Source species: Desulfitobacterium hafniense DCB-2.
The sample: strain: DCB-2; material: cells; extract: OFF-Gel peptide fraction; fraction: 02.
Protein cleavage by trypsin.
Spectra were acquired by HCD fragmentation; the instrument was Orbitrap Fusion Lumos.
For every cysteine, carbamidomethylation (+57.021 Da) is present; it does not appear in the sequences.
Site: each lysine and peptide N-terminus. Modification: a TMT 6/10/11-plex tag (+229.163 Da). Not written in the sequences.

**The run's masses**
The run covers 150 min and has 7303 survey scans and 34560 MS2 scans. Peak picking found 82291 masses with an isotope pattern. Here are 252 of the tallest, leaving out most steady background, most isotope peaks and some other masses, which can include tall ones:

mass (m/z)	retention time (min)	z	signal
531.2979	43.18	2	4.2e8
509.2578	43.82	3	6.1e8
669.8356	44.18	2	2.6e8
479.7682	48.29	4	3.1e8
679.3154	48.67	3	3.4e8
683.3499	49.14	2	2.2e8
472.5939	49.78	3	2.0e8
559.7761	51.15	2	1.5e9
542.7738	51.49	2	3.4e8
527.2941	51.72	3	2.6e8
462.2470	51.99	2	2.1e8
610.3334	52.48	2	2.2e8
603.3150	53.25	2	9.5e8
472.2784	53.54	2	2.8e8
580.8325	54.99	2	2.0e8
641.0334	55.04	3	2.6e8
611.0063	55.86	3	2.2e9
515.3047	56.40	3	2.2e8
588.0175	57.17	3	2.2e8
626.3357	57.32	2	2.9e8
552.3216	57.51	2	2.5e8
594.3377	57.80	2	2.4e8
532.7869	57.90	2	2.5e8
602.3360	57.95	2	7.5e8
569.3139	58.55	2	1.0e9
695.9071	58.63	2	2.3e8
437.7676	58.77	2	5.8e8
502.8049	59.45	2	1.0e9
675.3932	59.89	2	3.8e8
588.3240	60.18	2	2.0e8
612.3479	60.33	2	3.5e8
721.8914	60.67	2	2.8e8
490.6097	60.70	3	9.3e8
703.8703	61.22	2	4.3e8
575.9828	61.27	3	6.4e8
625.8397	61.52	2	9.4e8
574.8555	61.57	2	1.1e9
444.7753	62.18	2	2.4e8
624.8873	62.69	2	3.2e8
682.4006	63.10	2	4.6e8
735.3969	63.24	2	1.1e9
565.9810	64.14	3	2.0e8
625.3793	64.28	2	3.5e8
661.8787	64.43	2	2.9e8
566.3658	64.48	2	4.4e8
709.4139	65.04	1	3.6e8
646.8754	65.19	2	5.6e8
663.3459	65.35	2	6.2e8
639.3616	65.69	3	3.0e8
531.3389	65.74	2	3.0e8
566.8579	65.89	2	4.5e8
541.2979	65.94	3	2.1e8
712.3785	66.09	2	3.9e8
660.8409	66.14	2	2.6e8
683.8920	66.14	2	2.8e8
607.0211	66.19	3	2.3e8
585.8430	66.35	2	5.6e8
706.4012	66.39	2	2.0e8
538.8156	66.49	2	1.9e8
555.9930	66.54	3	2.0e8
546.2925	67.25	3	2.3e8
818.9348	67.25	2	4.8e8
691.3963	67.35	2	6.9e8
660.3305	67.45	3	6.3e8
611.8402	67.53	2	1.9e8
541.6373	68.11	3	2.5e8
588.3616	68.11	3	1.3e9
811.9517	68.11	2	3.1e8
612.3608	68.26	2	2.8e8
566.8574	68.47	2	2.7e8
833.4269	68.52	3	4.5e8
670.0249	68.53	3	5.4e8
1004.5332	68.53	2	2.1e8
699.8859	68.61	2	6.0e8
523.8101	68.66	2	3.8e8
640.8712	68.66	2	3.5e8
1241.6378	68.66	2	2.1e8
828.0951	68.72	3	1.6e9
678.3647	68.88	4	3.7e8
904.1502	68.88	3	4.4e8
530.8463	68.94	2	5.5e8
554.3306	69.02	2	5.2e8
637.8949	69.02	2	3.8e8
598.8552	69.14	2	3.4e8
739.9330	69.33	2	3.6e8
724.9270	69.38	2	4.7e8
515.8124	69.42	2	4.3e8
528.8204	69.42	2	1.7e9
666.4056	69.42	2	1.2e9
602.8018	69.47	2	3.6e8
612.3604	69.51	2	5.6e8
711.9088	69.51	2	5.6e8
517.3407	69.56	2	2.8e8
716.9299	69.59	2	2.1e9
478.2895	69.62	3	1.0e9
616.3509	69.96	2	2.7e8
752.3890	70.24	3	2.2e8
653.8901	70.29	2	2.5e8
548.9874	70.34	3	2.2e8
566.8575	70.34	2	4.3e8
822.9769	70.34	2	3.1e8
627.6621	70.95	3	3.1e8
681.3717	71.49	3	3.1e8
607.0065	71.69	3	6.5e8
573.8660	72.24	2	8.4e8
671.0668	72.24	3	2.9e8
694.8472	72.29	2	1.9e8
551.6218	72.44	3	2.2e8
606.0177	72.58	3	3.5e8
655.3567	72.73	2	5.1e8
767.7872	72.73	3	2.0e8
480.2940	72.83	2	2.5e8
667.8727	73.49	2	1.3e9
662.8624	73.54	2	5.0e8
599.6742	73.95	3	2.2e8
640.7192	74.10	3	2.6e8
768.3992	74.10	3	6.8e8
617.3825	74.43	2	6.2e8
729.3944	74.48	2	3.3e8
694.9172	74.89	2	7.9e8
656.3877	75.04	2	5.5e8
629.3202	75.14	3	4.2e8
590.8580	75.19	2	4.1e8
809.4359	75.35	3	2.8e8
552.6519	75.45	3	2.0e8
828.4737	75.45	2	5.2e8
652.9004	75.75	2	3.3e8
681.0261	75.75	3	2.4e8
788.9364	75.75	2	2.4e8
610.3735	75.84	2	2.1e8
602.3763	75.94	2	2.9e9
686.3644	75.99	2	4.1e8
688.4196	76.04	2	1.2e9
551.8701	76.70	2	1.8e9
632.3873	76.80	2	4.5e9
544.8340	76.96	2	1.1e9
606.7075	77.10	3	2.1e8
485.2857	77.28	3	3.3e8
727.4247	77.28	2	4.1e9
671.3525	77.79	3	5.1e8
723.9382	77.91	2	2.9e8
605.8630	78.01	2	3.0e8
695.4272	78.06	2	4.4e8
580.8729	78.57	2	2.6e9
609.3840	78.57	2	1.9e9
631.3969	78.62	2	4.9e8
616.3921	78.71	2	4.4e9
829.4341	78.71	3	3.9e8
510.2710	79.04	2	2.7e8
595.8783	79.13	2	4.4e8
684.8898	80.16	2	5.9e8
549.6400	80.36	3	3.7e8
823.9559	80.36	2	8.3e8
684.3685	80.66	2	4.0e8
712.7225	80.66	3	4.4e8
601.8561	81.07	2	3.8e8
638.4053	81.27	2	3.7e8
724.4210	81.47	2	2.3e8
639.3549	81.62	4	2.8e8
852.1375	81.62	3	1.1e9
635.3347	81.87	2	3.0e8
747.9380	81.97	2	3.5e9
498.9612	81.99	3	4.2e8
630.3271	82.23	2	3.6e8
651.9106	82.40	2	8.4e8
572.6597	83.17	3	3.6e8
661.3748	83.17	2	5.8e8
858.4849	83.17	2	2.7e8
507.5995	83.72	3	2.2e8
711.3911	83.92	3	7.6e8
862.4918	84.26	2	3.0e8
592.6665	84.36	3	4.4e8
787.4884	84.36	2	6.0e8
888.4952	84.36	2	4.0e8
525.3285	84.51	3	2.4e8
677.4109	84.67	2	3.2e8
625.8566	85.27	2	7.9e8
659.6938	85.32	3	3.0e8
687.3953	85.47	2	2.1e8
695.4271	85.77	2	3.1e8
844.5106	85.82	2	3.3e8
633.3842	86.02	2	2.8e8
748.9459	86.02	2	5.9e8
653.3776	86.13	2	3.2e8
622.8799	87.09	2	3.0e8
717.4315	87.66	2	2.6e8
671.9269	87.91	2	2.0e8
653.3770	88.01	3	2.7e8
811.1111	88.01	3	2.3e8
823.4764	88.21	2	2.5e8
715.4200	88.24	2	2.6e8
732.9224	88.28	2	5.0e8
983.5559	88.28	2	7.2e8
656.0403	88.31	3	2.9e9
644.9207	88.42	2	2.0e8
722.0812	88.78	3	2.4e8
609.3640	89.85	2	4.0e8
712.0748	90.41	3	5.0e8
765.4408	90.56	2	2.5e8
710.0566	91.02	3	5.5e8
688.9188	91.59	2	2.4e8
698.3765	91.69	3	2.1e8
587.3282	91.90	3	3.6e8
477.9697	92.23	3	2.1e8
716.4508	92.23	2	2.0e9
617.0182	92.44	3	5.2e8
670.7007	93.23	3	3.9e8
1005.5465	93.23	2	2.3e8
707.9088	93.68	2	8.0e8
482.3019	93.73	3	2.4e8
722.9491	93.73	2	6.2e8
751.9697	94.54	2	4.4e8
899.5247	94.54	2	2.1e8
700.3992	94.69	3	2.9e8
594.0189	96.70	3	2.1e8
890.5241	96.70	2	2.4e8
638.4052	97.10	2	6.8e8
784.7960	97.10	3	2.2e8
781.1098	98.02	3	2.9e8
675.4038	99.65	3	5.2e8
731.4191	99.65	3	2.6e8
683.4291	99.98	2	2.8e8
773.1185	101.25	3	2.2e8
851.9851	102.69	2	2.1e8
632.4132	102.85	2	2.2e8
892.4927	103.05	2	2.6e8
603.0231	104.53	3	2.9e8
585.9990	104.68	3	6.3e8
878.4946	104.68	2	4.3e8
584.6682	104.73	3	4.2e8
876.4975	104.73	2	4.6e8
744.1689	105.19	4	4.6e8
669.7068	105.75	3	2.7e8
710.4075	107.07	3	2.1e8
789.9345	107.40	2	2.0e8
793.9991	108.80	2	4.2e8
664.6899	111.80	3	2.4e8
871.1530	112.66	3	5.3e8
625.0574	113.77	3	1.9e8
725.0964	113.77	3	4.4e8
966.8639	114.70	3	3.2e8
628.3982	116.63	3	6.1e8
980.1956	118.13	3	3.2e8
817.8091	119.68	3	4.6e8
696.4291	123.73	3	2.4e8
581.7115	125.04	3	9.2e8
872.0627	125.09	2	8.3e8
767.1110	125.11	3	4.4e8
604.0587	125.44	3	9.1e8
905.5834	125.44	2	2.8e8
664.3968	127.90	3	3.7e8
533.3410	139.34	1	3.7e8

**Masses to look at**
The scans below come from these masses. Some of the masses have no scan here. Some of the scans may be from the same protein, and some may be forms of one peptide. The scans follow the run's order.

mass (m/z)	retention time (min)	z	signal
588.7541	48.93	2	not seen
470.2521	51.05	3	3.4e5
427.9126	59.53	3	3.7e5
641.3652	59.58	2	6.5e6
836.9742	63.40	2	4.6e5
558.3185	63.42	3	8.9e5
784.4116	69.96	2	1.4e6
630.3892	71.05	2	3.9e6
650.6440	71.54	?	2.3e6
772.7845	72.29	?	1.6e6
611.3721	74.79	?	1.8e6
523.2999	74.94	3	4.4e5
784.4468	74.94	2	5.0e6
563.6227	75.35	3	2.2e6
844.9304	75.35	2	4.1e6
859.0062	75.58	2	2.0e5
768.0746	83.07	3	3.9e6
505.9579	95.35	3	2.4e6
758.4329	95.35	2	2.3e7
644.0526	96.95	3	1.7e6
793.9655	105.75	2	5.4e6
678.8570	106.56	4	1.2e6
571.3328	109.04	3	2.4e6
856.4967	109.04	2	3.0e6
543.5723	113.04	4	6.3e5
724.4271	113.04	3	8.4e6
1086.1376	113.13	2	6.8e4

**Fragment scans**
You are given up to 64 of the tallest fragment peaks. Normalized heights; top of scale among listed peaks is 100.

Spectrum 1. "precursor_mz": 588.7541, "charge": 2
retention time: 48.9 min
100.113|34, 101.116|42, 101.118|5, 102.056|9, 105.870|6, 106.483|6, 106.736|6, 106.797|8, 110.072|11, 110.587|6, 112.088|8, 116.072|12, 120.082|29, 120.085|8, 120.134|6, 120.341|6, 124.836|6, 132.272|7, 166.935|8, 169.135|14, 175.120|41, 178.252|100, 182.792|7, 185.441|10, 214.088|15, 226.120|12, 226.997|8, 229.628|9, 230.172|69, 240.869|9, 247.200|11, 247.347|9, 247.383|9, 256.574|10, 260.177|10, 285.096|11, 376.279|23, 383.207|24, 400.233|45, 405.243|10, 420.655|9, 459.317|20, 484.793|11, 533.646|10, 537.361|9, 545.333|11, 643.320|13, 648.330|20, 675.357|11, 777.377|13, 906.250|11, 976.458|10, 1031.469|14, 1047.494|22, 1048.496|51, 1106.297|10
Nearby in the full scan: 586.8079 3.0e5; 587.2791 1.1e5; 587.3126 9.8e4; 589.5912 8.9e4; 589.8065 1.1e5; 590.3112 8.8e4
ID: not identified

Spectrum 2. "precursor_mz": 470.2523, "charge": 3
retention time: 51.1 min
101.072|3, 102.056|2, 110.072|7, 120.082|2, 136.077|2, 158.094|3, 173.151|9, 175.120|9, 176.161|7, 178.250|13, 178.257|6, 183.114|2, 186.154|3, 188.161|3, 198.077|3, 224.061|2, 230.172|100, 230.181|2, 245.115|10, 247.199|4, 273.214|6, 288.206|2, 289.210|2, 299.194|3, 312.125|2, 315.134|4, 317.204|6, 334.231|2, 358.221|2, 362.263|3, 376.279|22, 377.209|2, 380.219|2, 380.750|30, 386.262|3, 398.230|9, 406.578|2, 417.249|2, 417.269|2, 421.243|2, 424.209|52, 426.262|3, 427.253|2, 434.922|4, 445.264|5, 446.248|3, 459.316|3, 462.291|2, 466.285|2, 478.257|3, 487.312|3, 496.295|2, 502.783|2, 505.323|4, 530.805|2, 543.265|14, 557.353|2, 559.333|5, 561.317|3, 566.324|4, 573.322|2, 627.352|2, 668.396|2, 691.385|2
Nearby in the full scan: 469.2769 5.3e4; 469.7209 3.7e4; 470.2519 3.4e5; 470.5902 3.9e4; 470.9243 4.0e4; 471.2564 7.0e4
ID: no confident match

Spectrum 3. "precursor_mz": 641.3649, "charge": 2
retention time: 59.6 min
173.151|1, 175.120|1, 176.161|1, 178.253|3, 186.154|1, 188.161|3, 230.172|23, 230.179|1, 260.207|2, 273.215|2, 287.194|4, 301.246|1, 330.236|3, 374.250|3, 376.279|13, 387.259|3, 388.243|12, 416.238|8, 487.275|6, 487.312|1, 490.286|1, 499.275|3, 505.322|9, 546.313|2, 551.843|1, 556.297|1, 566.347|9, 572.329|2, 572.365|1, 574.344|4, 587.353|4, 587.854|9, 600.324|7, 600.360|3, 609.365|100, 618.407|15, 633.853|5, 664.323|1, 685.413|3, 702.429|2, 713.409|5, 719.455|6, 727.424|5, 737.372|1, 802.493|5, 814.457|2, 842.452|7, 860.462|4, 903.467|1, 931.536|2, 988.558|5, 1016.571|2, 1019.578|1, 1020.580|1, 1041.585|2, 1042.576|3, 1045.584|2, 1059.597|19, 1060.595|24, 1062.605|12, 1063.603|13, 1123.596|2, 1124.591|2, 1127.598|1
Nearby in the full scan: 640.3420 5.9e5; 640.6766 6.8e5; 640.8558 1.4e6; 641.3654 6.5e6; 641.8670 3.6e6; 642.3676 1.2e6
ID: GEM[+15.9949]TIEK (confidence 0.99)
From: PEGA domain-containing protein (Dhaf_4294, B8FUM9)
Annotated peaks:
mz,ion
230.172,intact tag
287.194,b1
376.279,y1
388.243,a2
416.238,b2
487.312,y2-H2O
499.275,b3-CH4SO
505.322,y2
600.324,b4-CH4SO
609.365,p-CH4SO^2
618.407,y3
664.323,b4
702.429,y4-NH3
713.409,b5-CH4SO
719.455,y4
802.493,y5-CH4SO
842.452,b6-CH4SO
931.536,y6-CH4SO

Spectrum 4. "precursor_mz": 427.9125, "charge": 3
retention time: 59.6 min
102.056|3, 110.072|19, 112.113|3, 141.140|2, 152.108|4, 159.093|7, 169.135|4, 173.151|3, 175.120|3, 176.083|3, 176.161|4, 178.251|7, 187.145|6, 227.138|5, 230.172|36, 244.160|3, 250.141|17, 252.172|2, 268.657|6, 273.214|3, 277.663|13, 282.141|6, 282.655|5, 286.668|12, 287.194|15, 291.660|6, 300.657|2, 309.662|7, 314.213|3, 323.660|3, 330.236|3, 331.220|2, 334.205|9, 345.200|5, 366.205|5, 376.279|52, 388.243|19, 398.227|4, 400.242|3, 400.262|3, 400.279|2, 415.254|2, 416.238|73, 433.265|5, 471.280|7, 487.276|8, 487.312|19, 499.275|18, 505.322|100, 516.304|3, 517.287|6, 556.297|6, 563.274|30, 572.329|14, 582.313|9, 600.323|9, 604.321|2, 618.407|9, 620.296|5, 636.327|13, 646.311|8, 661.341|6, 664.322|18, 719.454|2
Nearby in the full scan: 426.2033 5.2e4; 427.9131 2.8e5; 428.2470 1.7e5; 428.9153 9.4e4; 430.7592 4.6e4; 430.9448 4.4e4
Same neutral mass as scan 3, in a different charge state and at about the same time. Recurring here: that scan's b1, b2, b4, y1, y2, y3 and y4.
ID: GEM[+15.9949]TIEK (confidence 0.99)
From: PEGA domain-containing protein (Dhaf_4294, B8FUM9)
Annotated peaks:
mz,ion
102.056,imm E
230.172,intact tag
244.160,y2-H2O^2
287.194,b1
376.279,y1
388.243,a2
398.227,b2-H2O
416.238,b2
487.312,y2-H2O
499.275,b3-CH4SO
505.322,y2
563.274,b3
600.323,b4-CH4SO
618.407,y3
636.327,a4
646.311,b4-H2O
664.322,b4
719.454,y4

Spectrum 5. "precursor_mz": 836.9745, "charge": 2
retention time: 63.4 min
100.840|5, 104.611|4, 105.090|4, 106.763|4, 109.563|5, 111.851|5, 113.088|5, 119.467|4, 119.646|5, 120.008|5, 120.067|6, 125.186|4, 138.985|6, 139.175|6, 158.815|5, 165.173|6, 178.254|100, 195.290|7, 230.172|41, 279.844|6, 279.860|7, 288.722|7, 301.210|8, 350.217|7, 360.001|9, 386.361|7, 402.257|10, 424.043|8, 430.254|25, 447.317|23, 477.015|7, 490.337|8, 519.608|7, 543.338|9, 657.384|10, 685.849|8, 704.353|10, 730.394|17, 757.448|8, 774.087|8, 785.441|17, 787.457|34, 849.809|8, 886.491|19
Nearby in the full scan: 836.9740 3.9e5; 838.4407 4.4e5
ID: AELNQTPQDAK (confidence 0.99)
From: FMN-binding domain protein (Dhaf_0717, B8FVZ5)
Annotated peaks:
mz,ion
230.172,intact tag
301.210,b1
402.257,a2
430.254,b2
447.317,y2
543.338,b3
657.384,b4
757.448,a5
785.441,b5
787.457,y5
886.491,b6

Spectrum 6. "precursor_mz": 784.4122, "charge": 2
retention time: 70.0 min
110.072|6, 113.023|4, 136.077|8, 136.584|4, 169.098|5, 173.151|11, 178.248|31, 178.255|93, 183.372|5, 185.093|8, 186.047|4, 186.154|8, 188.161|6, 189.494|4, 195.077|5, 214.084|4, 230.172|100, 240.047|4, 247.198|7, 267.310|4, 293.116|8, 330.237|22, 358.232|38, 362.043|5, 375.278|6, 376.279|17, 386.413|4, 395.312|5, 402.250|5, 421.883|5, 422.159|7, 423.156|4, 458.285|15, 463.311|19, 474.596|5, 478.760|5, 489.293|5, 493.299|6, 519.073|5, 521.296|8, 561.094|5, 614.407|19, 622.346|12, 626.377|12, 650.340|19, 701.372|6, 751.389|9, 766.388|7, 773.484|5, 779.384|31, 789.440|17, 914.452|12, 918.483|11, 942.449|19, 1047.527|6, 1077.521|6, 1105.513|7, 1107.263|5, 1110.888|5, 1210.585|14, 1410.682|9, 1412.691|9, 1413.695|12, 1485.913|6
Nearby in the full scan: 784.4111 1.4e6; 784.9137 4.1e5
ID: QYEEYYSK (confidence 0.99)
From: NLP/P60 protein (Dhaf_2593, B8FVB1)
Annotated peaks:
mz,ion
136.077,imm Y
230.172,intact tag
330.237,a1
358.232,b1
376.279,y1
422.159,YEE internal
463.311,y2
493.299,a2
521.296,b2
622.346,a3
626.377,y3
650.340,b3
751.389,a4
779.384,b4
789.440,y4
914.452,a5
918.483,y5
942.449,b5
1047.527,y6
1077.521,a6
1105.513,b6
1210.585,y7

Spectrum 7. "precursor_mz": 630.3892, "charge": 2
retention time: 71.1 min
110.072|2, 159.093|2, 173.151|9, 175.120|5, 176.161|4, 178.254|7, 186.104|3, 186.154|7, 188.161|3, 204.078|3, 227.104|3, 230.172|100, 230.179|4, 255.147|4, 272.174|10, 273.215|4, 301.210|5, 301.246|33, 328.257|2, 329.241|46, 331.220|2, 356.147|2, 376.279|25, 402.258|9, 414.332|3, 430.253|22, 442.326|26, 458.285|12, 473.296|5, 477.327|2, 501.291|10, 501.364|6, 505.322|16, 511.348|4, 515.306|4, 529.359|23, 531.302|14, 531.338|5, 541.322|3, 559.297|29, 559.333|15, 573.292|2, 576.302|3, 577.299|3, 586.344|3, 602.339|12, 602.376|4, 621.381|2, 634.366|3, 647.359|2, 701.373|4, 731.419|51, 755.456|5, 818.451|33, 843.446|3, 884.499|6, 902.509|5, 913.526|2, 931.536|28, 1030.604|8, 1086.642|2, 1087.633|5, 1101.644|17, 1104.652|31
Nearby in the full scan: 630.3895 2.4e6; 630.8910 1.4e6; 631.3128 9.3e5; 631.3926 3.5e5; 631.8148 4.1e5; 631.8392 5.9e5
ID: VLSPEEK (confidence 0.99)
From: Radical SAM domain protein (Dhaf_3141, B8G0A3)
Annotated peaks:
mz,ion
227.104,PE internal
230.172,intact tag
301.246,a1
329.241,b1
356.147,PEE internal
376.279,y1
414.332,a2
442.326,b2
501.364,a3
505.322,y2
511.348,b3-H2O
529.359,b3
621.381,p-H2O^2
634.366,y3
731.419,y4
755.456,b5
818.451,y5
884.499,b6
913.526,y6-H2O
931.536,y6

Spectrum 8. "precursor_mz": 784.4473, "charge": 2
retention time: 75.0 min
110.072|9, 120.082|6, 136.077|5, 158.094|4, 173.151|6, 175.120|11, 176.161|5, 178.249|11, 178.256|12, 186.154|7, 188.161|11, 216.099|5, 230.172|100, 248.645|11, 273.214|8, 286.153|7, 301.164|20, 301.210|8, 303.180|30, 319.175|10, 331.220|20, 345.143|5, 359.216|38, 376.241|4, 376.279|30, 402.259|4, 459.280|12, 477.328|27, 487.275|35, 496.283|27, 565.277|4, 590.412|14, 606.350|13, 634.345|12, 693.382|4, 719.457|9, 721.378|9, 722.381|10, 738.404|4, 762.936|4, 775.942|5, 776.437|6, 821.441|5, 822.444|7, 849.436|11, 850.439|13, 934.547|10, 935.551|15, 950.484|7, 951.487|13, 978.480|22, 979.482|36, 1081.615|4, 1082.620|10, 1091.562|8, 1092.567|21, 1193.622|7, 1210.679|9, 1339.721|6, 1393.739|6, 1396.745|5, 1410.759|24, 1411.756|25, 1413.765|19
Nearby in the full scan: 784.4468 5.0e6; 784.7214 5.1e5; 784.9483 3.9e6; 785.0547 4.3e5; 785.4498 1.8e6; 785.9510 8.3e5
ID: EQFSQEITK (confidence 0.99)
From: Methylenetetrahydrofolate--tRNA-(uracil-5-)-methyltransferase TrmFO (trmFO, Q24UF0)
Annotated peaks:
mz,ion
120.082,imm F
230.172,intact tag
331.220,a1
345.143,SQE internal
359.216,b1
376.279,y1
459.280,a2
477.328,y2
487.275,b2
590.412,y3
606.350,a3
634.345,b3
693.382,a4
719.457,y4
721.378,b4
821.441,a5
849.436,b5
934.547,y6
950.484,a6
978.480,b6
1081.615,y7
1091.562,b7

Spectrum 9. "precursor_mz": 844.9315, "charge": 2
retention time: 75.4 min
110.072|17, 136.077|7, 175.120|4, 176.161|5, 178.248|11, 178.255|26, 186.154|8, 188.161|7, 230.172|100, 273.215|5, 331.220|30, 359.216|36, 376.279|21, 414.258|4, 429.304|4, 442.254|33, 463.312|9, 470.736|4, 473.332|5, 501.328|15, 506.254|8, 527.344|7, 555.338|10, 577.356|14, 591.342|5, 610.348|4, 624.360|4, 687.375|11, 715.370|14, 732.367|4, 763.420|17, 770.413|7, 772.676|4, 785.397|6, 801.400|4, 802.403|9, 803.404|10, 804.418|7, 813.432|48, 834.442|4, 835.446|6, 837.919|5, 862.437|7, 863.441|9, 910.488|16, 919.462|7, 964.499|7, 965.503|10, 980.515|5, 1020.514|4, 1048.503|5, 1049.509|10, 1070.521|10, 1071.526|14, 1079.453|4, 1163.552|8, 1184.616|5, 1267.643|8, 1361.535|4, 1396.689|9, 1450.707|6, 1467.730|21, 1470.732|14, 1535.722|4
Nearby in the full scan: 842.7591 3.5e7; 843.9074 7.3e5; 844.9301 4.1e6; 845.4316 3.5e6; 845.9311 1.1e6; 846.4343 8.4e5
ID: EM[+15.9949]ICFGENSK (confidence 0.99)
From: Uncharacterized protein (Dhaf_0565, B8FUY6)
Annotated peaks:
mz,ion
230.172,intact tag
331.220,a1
359.216,b1
376.279,y1
442.254,b2-CH4SO
463.312,y2
506.254,b2
555.338,b3-CH4SO
577.356,y3
591.342,a3
715.370,b4-CH4SO
763.420,y5
862.437,b5-CH4SO
910.488,y6
919.462,b6-CH4SO
1048.503,b7-CH4SO
1070.521,y7

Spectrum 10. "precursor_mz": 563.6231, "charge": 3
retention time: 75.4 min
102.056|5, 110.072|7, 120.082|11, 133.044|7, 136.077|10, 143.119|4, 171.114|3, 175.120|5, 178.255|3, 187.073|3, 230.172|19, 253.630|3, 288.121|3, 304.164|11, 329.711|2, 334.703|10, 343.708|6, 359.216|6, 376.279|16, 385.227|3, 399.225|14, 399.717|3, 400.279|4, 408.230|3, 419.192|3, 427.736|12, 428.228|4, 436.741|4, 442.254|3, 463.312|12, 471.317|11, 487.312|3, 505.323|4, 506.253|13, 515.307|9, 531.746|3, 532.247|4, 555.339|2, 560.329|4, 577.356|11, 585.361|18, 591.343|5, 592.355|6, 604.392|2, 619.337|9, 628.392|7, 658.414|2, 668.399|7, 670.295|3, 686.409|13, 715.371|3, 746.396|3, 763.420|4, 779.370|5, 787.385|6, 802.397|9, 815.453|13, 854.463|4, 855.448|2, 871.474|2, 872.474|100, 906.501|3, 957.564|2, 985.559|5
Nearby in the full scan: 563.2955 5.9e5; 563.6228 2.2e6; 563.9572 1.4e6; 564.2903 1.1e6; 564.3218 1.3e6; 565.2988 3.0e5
Same neutral mass as scan 9, at another charge and at about the same time. Recurring here: that scan's b1, b2, y1, y2, y3 and y5.
ID: EM[+15.9949]ICFGENSK (confidence 0.99)
From: Uncharacterized protein (Dhaf_0565, B8FUY6)
Annotated peaks:
mz,ion
102.056,imm E
120.082,imm F
133.044,imm C(cam)
230.172,intact tag
359.216,b1
376.279,y1
442.254,b2-CH4SO
463.312,y2
506.253,b2
555.339,b3-CH4SO
560.329,y3-NH3
577.356,y3
591.343,a3
619.337,b3
715.371,b4-CH4SO
746.396,y5-NH3
763.420,y5
779.370,b4

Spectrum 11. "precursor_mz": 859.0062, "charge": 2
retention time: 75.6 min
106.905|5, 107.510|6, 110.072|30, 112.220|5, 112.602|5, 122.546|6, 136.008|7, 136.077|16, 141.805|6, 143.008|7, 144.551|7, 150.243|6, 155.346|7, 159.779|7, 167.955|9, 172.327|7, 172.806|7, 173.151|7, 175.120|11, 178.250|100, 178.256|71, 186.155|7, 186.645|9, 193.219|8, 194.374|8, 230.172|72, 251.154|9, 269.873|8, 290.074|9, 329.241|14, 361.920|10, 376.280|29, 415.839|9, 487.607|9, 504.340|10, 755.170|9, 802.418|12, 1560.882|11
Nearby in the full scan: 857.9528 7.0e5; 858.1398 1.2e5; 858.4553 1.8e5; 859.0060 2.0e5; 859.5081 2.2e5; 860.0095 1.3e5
ID: unidentified

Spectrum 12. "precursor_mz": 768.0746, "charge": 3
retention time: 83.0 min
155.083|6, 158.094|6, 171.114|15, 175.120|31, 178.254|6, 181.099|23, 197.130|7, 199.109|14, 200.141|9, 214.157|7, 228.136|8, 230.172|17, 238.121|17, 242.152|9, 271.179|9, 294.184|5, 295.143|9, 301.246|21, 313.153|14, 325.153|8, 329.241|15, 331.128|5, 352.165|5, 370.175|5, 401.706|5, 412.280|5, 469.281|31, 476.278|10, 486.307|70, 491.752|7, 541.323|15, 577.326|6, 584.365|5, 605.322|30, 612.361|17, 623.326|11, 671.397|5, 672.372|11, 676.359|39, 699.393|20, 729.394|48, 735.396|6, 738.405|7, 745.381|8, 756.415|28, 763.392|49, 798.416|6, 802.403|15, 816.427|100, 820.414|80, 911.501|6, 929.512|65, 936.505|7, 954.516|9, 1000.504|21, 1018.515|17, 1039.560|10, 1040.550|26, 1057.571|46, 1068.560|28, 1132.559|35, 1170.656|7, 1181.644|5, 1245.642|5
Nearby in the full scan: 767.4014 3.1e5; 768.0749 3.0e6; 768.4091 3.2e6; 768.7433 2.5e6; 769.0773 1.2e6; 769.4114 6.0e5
ID: VM[+15.9949]EASGPTNIQLSGGEPTLR (confidence 0.99)
From: Radical SAM domain protein (Dhaf_3141, B8G0A3)
Annotated peaks:
mz,ion
155.083,GP internal
158.094,y1-NH3
171.114,PT-CO internal
175.120,y1
181.099,PT-H2O internal
199.109,PT internal
200.141,NI-CO internal
214.157,IQ-CO internal
228.136,NI internal
230.172,intact tag
242.152,IQ internal
271.179,y2-NH3
295.143,PTN-H2O internal
301.246,a1
313.153,PTN internal
329.241,b1
331.128,SGGE internal
370.175,GPTN internal
412.280,b2-CH4SO
469.281,y4-NH3
476.278,b2
486.307,y4
541.323,b3-CH4SO
577.326,a3
605.322,b3
612.361,b4-CH4SO
672.372,y6
676.359,b4
699.393,b5-CH4SO
729.394,y7
735.396,a5
745.381,b5-H2O
756.415,b6-CH4SO
763.392,b5
798.416,y8-H2O
802.403,b6-H2O
816.427,y8
820.414,b6
911.501,y9-H2O
929.512,y9
954.516,b8-CH4SO
1000.504,b8-H2O
1018.515,b8
1039.560,y10-H2O
1040.550,y10-NH3
1057.571,y10
1068.560,b9-CH4SO
1132.559,b9
1170.656,y11
1181.644,b10-CH4SO
1245.642,b10

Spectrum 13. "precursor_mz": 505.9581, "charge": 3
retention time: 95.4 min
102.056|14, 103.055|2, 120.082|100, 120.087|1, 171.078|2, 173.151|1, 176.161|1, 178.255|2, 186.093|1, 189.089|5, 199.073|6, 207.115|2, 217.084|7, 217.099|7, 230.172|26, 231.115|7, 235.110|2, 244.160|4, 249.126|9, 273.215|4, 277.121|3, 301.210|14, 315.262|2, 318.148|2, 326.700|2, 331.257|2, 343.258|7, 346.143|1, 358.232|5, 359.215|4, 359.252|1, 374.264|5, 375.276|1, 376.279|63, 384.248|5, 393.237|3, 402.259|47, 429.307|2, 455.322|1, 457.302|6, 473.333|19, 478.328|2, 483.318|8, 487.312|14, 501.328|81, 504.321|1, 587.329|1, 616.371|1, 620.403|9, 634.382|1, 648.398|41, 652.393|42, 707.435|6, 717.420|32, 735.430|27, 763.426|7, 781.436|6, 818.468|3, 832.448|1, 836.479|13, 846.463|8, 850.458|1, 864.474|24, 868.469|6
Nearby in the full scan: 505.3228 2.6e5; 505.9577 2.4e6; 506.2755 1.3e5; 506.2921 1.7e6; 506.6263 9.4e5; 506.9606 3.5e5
ID: ATVFSEFEK (confidence 0.99)
From: Inner-membrane translocator (Dhaf_4552, B8FWQ5)
Annotated peaks:
mz,ion
102.056,imm E
120.082,imm F
189.089,SE-CO internal
199.073,SE-H2O internal
207.115,FS-CO internal
217.084,SE internal
217.099,FS-H2O internal
230.172,intact tag
235.110,FS internal
244.160,y2-H2O^2
249.126,EF-CO internal
273.215,a1
277.121,EF internal
301.210,b1
326.700,y3^2
359.252,y1-NH3
374.264,a2
376.279,y1
384.248,b2-H2O
402.259,b2
473.333,a3
483.318,b3-H2O
487.312,y2-H2O
501.328,b3
620.403,a4
634.382,y3-H2O
648.398,b4
652.393,y3
707.435,a5
717.420,b5-H2O
735.430,b5
763.426,y4-H2O
781.436,y4
836.479,a6
846.463,b6-H2O
850.458,y5-H2O
864.474,b6
868.469,y5

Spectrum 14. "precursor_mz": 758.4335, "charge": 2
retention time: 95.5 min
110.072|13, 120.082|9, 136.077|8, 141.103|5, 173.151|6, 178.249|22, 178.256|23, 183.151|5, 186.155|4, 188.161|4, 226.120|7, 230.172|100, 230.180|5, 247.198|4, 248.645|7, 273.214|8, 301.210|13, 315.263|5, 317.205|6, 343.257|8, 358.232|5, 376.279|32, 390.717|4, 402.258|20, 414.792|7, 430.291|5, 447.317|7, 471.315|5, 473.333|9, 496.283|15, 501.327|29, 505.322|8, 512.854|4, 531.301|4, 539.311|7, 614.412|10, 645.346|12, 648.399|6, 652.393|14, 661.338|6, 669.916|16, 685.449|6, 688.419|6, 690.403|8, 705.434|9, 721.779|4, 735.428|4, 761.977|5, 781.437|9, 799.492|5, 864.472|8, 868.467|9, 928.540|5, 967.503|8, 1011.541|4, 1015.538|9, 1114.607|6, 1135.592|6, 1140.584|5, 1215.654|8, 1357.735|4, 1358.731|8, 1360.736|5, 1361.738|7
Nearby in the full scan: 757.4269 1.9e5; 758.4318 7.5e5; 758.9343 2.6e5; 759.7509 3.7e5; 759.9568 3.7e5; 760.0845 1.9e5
Same neutral mass as scan 13, in a different charge state and at about the same time. The peaks in common include scan 13's b3, b4, b5, b6, y1, y3, y4 and y5.
ID: ATVFSEFEK (confidence 0.99)
From: Inner-membrane translocator (Dhaf_4552, B8FWQ5)
Annotated peaks:
mz,ion
120.082,imm F
230.172,intact tag
273.214,a1
301.210,b1
376.279,y1
402.258,b2
473.333,a3
501.327,b3
505.322,y2
648.399,b4
652.393,y3
735.428,b5
781.437,y4
864.472,b6
868.467,y5
1011.541,b7
1015.538,y6
1114.607,y7
1140.584,b8
1215.654,y8

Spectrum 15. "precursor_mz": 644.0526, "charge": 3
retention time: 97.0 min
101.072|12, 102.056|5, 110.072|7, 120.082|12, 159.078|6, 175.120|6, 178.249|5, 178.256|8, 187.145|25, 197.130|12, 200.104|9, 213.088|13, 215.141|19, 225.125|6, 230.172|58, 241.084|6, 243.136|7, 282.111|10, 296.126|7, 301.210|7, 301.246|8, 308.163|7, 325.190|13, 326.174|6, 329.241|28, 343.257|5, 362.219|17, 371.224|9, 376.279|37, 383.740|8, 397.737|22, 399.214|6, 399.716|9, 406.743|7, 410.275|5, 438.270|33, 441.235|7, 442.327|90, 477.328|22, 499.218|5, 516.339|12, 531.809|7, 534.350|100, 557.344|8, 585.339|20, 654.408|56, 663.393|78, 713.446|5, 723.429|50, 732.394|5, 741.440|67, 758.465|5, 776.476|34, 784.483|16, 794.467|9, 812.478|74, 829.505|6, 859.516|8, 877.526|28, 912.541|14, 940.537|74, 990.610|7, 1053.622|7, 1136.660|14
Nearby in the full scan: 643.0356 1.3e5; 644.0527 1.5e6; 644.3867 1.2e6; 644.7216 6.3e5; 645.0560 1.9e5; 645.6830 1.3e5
ID: VLPDSAQLTLEGTK (confidence 0.99)
From: Riboflavin synthase (Dhaf_2809, B8FXB4)
Annotated peaks:
mz,ion
101.072,imm Q
102.056,imm E
159.078,SA internal
187.145,LT-CO internal
197.130,LT-H2O internal
200.104,AQ internal
213.088,PD internal
215.141,LT internal
225.125,LE-H2O internal
230.172,intact tag
243.136,LE internal
301.246,a1
326.174,LPD internal
329.241,b1
376.279,y1
442.327,b2
477.328,y2
499.218,PDSAQ internal
516.339,y3-H2O
534.350,y3
654.408,b4
663.393,y4
713.446,a5
723.429,b5-H2O
741.440,b5
758.465,y5-H2O
776.476,y5
784.483,a6
794.467,b6-H2O
812.478,b6
859.516,y6-H2O
877.526,y6
912.541,a7
940.537,b7
990.610,y7
1053.622,b8
1136.660,b9-H2O

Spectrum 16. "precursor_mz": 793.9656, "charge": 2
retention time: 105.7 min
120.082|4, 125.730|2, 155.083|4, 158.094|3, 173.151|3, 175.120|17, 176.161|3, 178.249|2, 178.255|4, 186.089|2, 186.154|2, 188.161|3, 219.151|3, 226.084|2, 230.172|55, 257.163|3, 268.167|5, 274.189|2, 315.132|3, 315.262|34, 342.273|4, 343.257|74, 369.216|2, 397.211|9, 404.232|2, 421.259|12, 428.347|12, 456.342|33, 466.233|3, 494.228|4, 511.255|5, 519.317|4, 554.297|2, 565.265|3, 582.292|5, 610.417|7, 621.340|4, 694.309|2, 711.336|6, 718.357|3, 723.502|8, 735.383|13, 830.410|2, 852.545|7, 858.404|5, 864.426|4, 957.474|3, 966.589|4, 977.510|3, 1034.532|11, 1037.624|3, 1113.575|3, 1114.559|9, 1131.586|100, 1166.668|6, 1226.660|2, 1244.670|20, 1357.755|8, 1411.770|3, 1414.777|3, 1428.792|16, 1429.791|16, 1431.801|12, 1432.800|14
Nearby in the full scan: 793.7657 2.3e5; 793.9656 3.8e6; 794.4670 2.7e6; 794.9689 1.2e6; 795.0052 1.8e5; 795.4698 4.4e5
ID: LIPGLENAEFVR (confidence 0.99)
From: Methylenetetrahydrofolate--tRNA-(uracil-5-)-methyltransferase TrmFO (trmFO, Q24UF0)
Annotated peaks:
mz,ion
120.082,imm F
155.083,PG internal
158.094,y1-NH3
175.120,y1
186.089,NA internal
230.172,intact tag
257.163,y2-NH3
268.167,IPG internal
274.189,y2
315.132,ENA internal
315.262,a1
343.257,b1
397.211,PGLE internal
404.232,y3-NH3
421.259,y3
428.347,a2
456.342,b2
511.255,PGLEN internal
582.292,PGLENA internal
610.417,b4
621.340,y5
718.357,y6-NH3
723.502,b5
735.383,y6
852.545,b6
864.426,y7
966.589,b7
977.510,y8
1034.532,y9
1037.624,b8
1113.575,y10-H2O
1114.559,y10-NH3
1131.586,y10
1166.668,b9
1226.660,y11-H2O
1244.670,y11

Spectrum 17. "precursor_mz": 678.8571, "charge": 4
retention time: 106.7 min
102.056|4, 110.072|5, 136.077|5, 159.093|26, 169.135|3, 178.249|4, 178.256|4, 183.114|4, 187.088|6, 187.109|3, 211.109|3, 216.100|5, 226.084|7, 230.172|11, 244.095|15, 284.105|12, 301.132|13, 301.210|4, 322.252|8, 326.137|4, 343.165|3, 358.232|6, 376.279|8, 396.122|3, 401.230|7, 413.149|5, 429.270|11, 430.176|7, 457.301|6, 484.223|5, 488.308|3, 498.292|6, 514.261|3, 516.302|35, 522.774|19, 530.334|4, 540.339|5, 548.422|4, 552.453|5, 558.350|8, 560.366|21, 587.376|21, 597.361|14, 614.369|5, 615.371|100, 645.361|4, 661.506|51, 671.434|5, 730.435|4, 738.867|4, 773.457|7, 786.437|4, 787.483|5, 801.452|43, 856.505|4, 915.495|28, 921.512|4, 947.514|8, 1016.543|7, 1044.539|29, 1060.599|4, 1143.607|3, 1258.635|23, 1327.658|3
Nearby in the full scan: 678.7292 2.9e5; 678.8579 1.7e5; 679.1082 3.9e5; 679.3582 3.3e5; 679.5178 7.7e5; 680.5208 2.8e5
ID: QVTLPVDEHHYQDYLDEILR (confidence 0.90)
From: PEGA domain-containing protein (Dhaf_4294, B8FUM9)
Annotated peaks:
mz,ion
102.056,imm E
110.072,imm H
136.077,imm Y
230.172,intact tag
358.232,b1
457.301,b2
530.334,y4
540.339,b3-H2O
558.350,b3
645.361,y5
671.434,b4
921.512,y7
1327.658,y10

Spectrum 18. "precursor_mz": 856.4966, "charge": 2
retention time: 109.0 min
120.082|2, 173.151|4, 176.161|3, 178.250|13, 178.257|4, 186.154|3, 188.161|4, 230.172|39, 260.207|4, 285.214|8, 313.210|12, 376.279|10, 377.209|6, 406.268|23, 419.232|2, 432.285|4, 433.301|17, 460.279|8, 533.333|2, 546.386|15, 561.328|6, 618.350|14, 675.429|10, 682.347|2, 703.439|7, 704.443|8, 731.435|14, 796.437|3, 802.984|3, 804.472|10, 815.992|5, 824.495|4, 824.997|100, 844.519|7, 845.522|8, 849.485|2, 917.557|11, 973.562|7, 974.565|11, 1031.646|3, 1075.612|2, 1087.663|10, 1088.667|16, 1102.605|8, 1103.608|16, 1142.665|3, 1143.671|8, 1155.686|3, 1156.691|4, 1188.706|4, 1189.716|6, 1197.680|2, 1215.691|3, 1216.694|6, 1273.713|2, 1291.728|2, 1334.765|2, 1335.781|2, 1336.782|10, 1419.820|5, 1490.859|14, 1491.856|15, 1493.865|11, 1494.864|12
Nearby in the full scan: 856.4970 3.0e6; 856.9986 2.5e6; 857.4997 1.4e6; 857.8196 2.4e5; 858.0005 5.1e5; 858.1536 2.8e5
ID: M[+15.9949]FTGIIEELGK (confidence 0.99)
From: Riboflavin synthase (Dhaf_2809, B8FXB4)
Annotated peaks:
mz,ion
120.082,imm F
230.172,intact tag
376.279,y1
377.209,b1
433.301,y2
460.279,b2-CH4SO
546.386,y3
561.328,b3-CH4SO
618.350,b4-CH4SO
675.429,y4
682.347,b4
731.435,b5-CH4SO
804.472,y5
824.495,p-CH4SO^2
844.519,b6-CH4SO
845.522,b6-CH4SO isotope
917.557,y6
973.562,b7-CH4SO
1087.663,y8
1102.605,b8-CH4SO
1188.706,y9
1189.716,y9 isotope
1215.691,b9-CH4SO
1335.781,y10

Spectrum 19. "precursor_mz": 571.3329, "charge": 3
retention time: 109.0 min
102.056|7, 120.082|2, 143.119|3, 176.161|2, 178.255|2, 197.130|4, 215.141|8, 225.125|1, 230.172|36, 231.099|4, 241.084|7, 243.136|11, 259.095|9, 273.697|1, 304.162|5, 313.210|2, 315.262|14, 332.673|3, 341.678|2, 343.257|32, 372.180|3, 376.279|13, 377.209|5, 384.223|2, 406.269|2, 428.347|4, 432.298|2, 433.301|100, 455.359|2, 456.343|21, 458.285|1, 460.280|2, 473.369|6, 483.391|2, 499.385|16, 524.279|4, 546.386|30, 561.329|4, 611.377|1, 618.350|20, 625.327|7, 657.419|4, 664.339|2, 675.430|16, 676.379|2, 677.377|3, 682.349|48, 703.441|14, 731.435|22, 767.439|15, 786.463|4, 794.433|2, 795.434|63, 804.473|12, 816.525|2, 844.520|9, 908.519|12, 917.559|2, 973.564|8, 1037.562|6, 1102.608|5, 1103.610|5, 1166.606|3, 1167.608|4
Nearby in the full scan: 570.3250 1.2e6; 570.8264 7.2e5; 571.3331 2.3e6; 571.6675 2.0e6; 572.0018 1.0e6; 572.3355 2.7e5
Same neutral mass as scan 18, in a different charge state and at about the same time. The peaks in common include scan 18's b1, b4, y1, y2, y3, y4, y5 and y6.
ID: M[+15.9949]FTGIIEELGK (confidence 0.99)
From: Riboflavin synthase (Dhaf_2809, B8FXB4)
Annotated peaks:
mz,ion
102.056,imm E
120.082,imm F
215.141,IE-CO internal
225.125,IE-H2O internal
230.172,intact tag
231.099,EE-CO internal
241.084,EE-H2O internal
243.136,IE internal
259.095,EE internal
273.697,y3^2
372.180,IEE internal
376.279,y1
377.209,b1
433.301,y2
460.280,b2-CH4SO
524.279,b2
546.386,y3
561.329,b3-CH4SO
618.350,b4-CH4SO
625.327,b3
657.419,y4-H2O
664.339,b4-H2O
675.430,y4
682.349,b4
731.435,b5-CH4SO
767.439,a5
786.463,y5-H2O
795.434,b5
804.473,y5
844.520,b6-CH4SO
908.519,b6
917.559,y6
973.564,b7-CH4SO
1037.562,b7
1102.608,b8-CH4SO
1103.610,b8-CH4SO isotope
1166.606,b8
1167.608,b8 isotope

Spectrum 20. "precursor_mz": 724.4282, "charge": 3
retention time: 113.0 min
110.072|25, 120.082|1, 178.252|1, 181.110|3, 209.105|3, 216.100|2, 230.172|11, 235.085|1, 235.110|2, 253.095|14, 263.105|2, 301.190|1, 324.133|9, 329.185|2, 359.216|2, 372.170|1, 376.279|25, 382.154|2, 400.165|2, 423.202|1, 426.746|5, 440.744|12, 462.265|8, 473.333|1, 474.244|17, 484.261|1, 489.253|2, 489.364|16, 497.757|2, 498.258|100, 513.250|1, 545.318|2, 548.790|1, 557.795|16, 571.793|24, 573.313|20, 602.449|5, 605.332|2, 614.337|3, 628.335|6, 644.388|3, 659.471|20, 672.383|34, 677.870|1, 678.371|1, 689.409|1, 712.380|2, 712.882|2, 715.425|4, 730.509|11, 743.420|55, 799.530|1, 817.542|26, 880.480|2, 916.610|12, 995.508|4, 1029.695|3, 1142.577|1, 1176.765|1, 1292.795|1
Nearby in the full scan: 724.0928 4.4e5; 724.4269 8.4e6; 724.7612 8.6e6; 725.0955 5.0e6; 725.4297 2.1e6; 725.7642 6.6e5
ID: EDVVAHDFLVSAGLIK (confidence 0.99)
From: Substrate-binding region of ABC-type glycine betaine transport system (Dhaf_2802, B8FXA7)
Annotated peaks:
mz,ion
110.072,imm H
120.082,imm F
181.110,AH-CO internal
209.105,AH internal
216.100,SAG internal
230.172,intact tag
235.110,DF-CO internal
253.095,HD internal
263.105,DF internal
324.133,AHD internal
329.185,SAGL internal
359.216,b1
376.279,y1
400.165,HDF internal
423.202,VAHD internal
440.744,b6^2
474.244,b2
489.253,b7-H2O^2
489.364,y2
498.258,b7^2
513.250,HDFL internal
545.318,a3
571.793,b8^2
573.313,b3
602.449,y3
628.335,b9^2
644.388,a4
659.471,y4
672.383,b4
677.870,b10^2
678.371,b10^2 isotope
712.380,b11-H2O^2
712.882,b11-H2O^2 isotope
715.425,a5
730.509,y5
743.420,b5
799.530,y6-H2O
817.542,y6
880.480,b6
916.610,y7
995.508,b7
1029.695,y8
1142.577,b8
1176.765,y9

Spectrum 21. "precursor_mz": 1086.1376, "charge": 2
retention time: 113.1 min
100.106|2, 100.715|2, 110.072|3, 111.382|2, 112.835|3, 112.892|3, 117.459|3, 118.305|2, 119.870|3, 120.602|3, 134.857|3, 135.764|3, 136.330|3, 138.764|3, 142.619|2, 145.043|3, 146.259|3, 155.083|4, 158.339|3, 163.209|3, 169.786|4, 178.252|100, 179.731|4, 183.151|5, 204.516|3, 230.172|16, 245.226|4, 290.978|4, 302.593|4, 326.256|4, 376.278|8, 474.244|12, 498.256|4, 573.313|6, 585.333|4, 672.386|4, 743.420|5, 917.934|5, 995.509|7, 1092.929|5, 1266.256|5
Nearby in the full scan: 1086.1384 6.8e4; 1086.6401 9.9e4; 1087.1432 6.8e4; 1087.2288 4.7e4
Same neutral mass as scan 20, at another charge and at about the same time. Recurring here: scan 20's b2, b3, b4, b5, b7 and y1.
ID: EDVVAHDFLVSAGLIK (confidence 0.90)
From: Substrate-binding region of ABC-type glycine betaine transport system (Dhaf_2802, B8FXA7)
Annotated peaks:
mz,ion
110.072,imm H
230.172,intact tag
376.278,y1
474.244,b2
573.313,b3
672.386,b4
743.420,b5
995.509,b7

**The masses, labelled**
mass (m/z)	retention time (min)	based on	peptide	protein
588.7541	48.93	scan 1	unlabelled	-
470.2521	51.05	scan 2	unlabelled	-
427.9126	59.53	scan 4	GEM[+15.9949]TIEK	PEGA domain-containing protein (B8FUM9)
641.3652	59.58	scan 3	GEM[+15.9949]TIEK	PEGA domain-containing protein (B8FUM9)
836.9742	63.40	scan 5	AELNQTPQDAK	FMN-binding domain protein (B8FVZ5)
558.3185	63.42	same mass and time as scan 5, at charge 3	AELNQTPQDAK	FMN-binding domain protein (B8FVZ5)
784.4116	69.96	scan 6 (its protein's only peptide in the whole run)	QYEEYYSK	NLP/P60 protein (B8FVB1) (rests on one peptide)
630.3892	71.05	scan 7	VLSPEEK	Radical SAM domain protein (B8G0A3)
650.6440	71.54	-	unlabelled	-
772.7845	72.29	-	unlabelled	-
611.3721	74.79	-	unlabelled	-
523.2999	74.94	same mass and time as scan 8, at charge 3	EQFSQEITK	trmFO
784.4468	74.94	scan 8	EQFSQEITK	trmFO
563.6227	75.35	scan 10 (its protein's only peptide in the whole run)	EM[+15.9949]ICFGENSK	Uncharacterized protein (B8FUY6) (rests on one peptide)
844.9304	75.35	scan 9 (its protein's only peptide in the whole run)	EM[+15.9949]ICFGENSK	Uncharacterized protein (B8FUY6) (rests on one peptide)
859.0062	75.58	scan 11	unlabelled	-
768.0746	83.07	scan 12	VM[+15.9949]EASGPTNIQLSGGEPTLR	Radical SAM domain protein (B8G0A3)
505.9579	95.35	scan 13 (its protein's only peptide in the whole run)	ATVFSEFEK	Inner-membrane translocator (B8FWQ5) (rests on one peptide)
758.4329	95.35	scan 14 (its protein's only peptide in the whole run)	ATVFSEFEK	Inner-membrane translocator (B8FWQ5) (rests on one peptide)
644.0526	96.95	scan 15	VLPDSAQLTLEGTK	Riboflavin synthase (B8FXB4)
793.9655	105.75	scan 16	LIPGLENAEFVR	trmFO
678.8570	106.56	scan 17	QVTLPVDEHHYQDYLDEILR	PEGA domain-containing protein (B8FUM9)
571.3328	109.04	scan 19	M[+15.9949]FTGIIEELGK	Riboflavin synthase (B8FXB4)
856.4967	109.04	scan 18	M[+15.9949]FTGIIEELGK	Riboflavin synthase (B8FXB4)
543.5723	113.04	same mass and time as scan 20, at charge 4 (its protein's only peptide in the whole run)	EDVVAHDFLVSAGLIK	Substrate-binding region of ABC-type glycine betaine transport system (B8FXA7) (rests on one peptide)
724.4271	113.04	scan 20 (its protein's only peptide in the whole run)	EDVVAHDFLVSAGLIK	Substrate-binding region of ABC-type glycine betaine transport system (B8FXA7) (rests on one peptide)
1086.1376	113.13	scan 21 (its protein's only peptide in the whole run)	EDVVAHDFLVSAGLIK	Substrate-binding region of ABC-type glycine betaine transport system (B8FXA7) (rests on one peptide)

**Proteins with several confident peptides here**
- Scans 3, 4 and 17: 2 peptides of PEGA domain-containing protein (Dhaf_4294, B8FUM9). These scans cover residues 77-83 and 150-169 of its 376 residues.
- Scans 7 and 12: 2 peptides of Radical SAM domain protein (Dhaf_3141, B8G0A3). These scans cover residues 132-151 and 413-419 of its 441 residues.
- Scans 8 and 16: 2 peptides of Methylenetetrahydrofolate--tRNA-(uracil-5-)-methyltransferase TrmFO (trmFO, Q24UF0). These scans cover residues 98-106 and 294-305 of its 437 residues.
- Scans 15, 18 and 19: 2 peptides of Riboflavin synthase (Dhaf_2809, B8FXB4). These scans cover residues 1-11 and 17-30 of its 214 residues.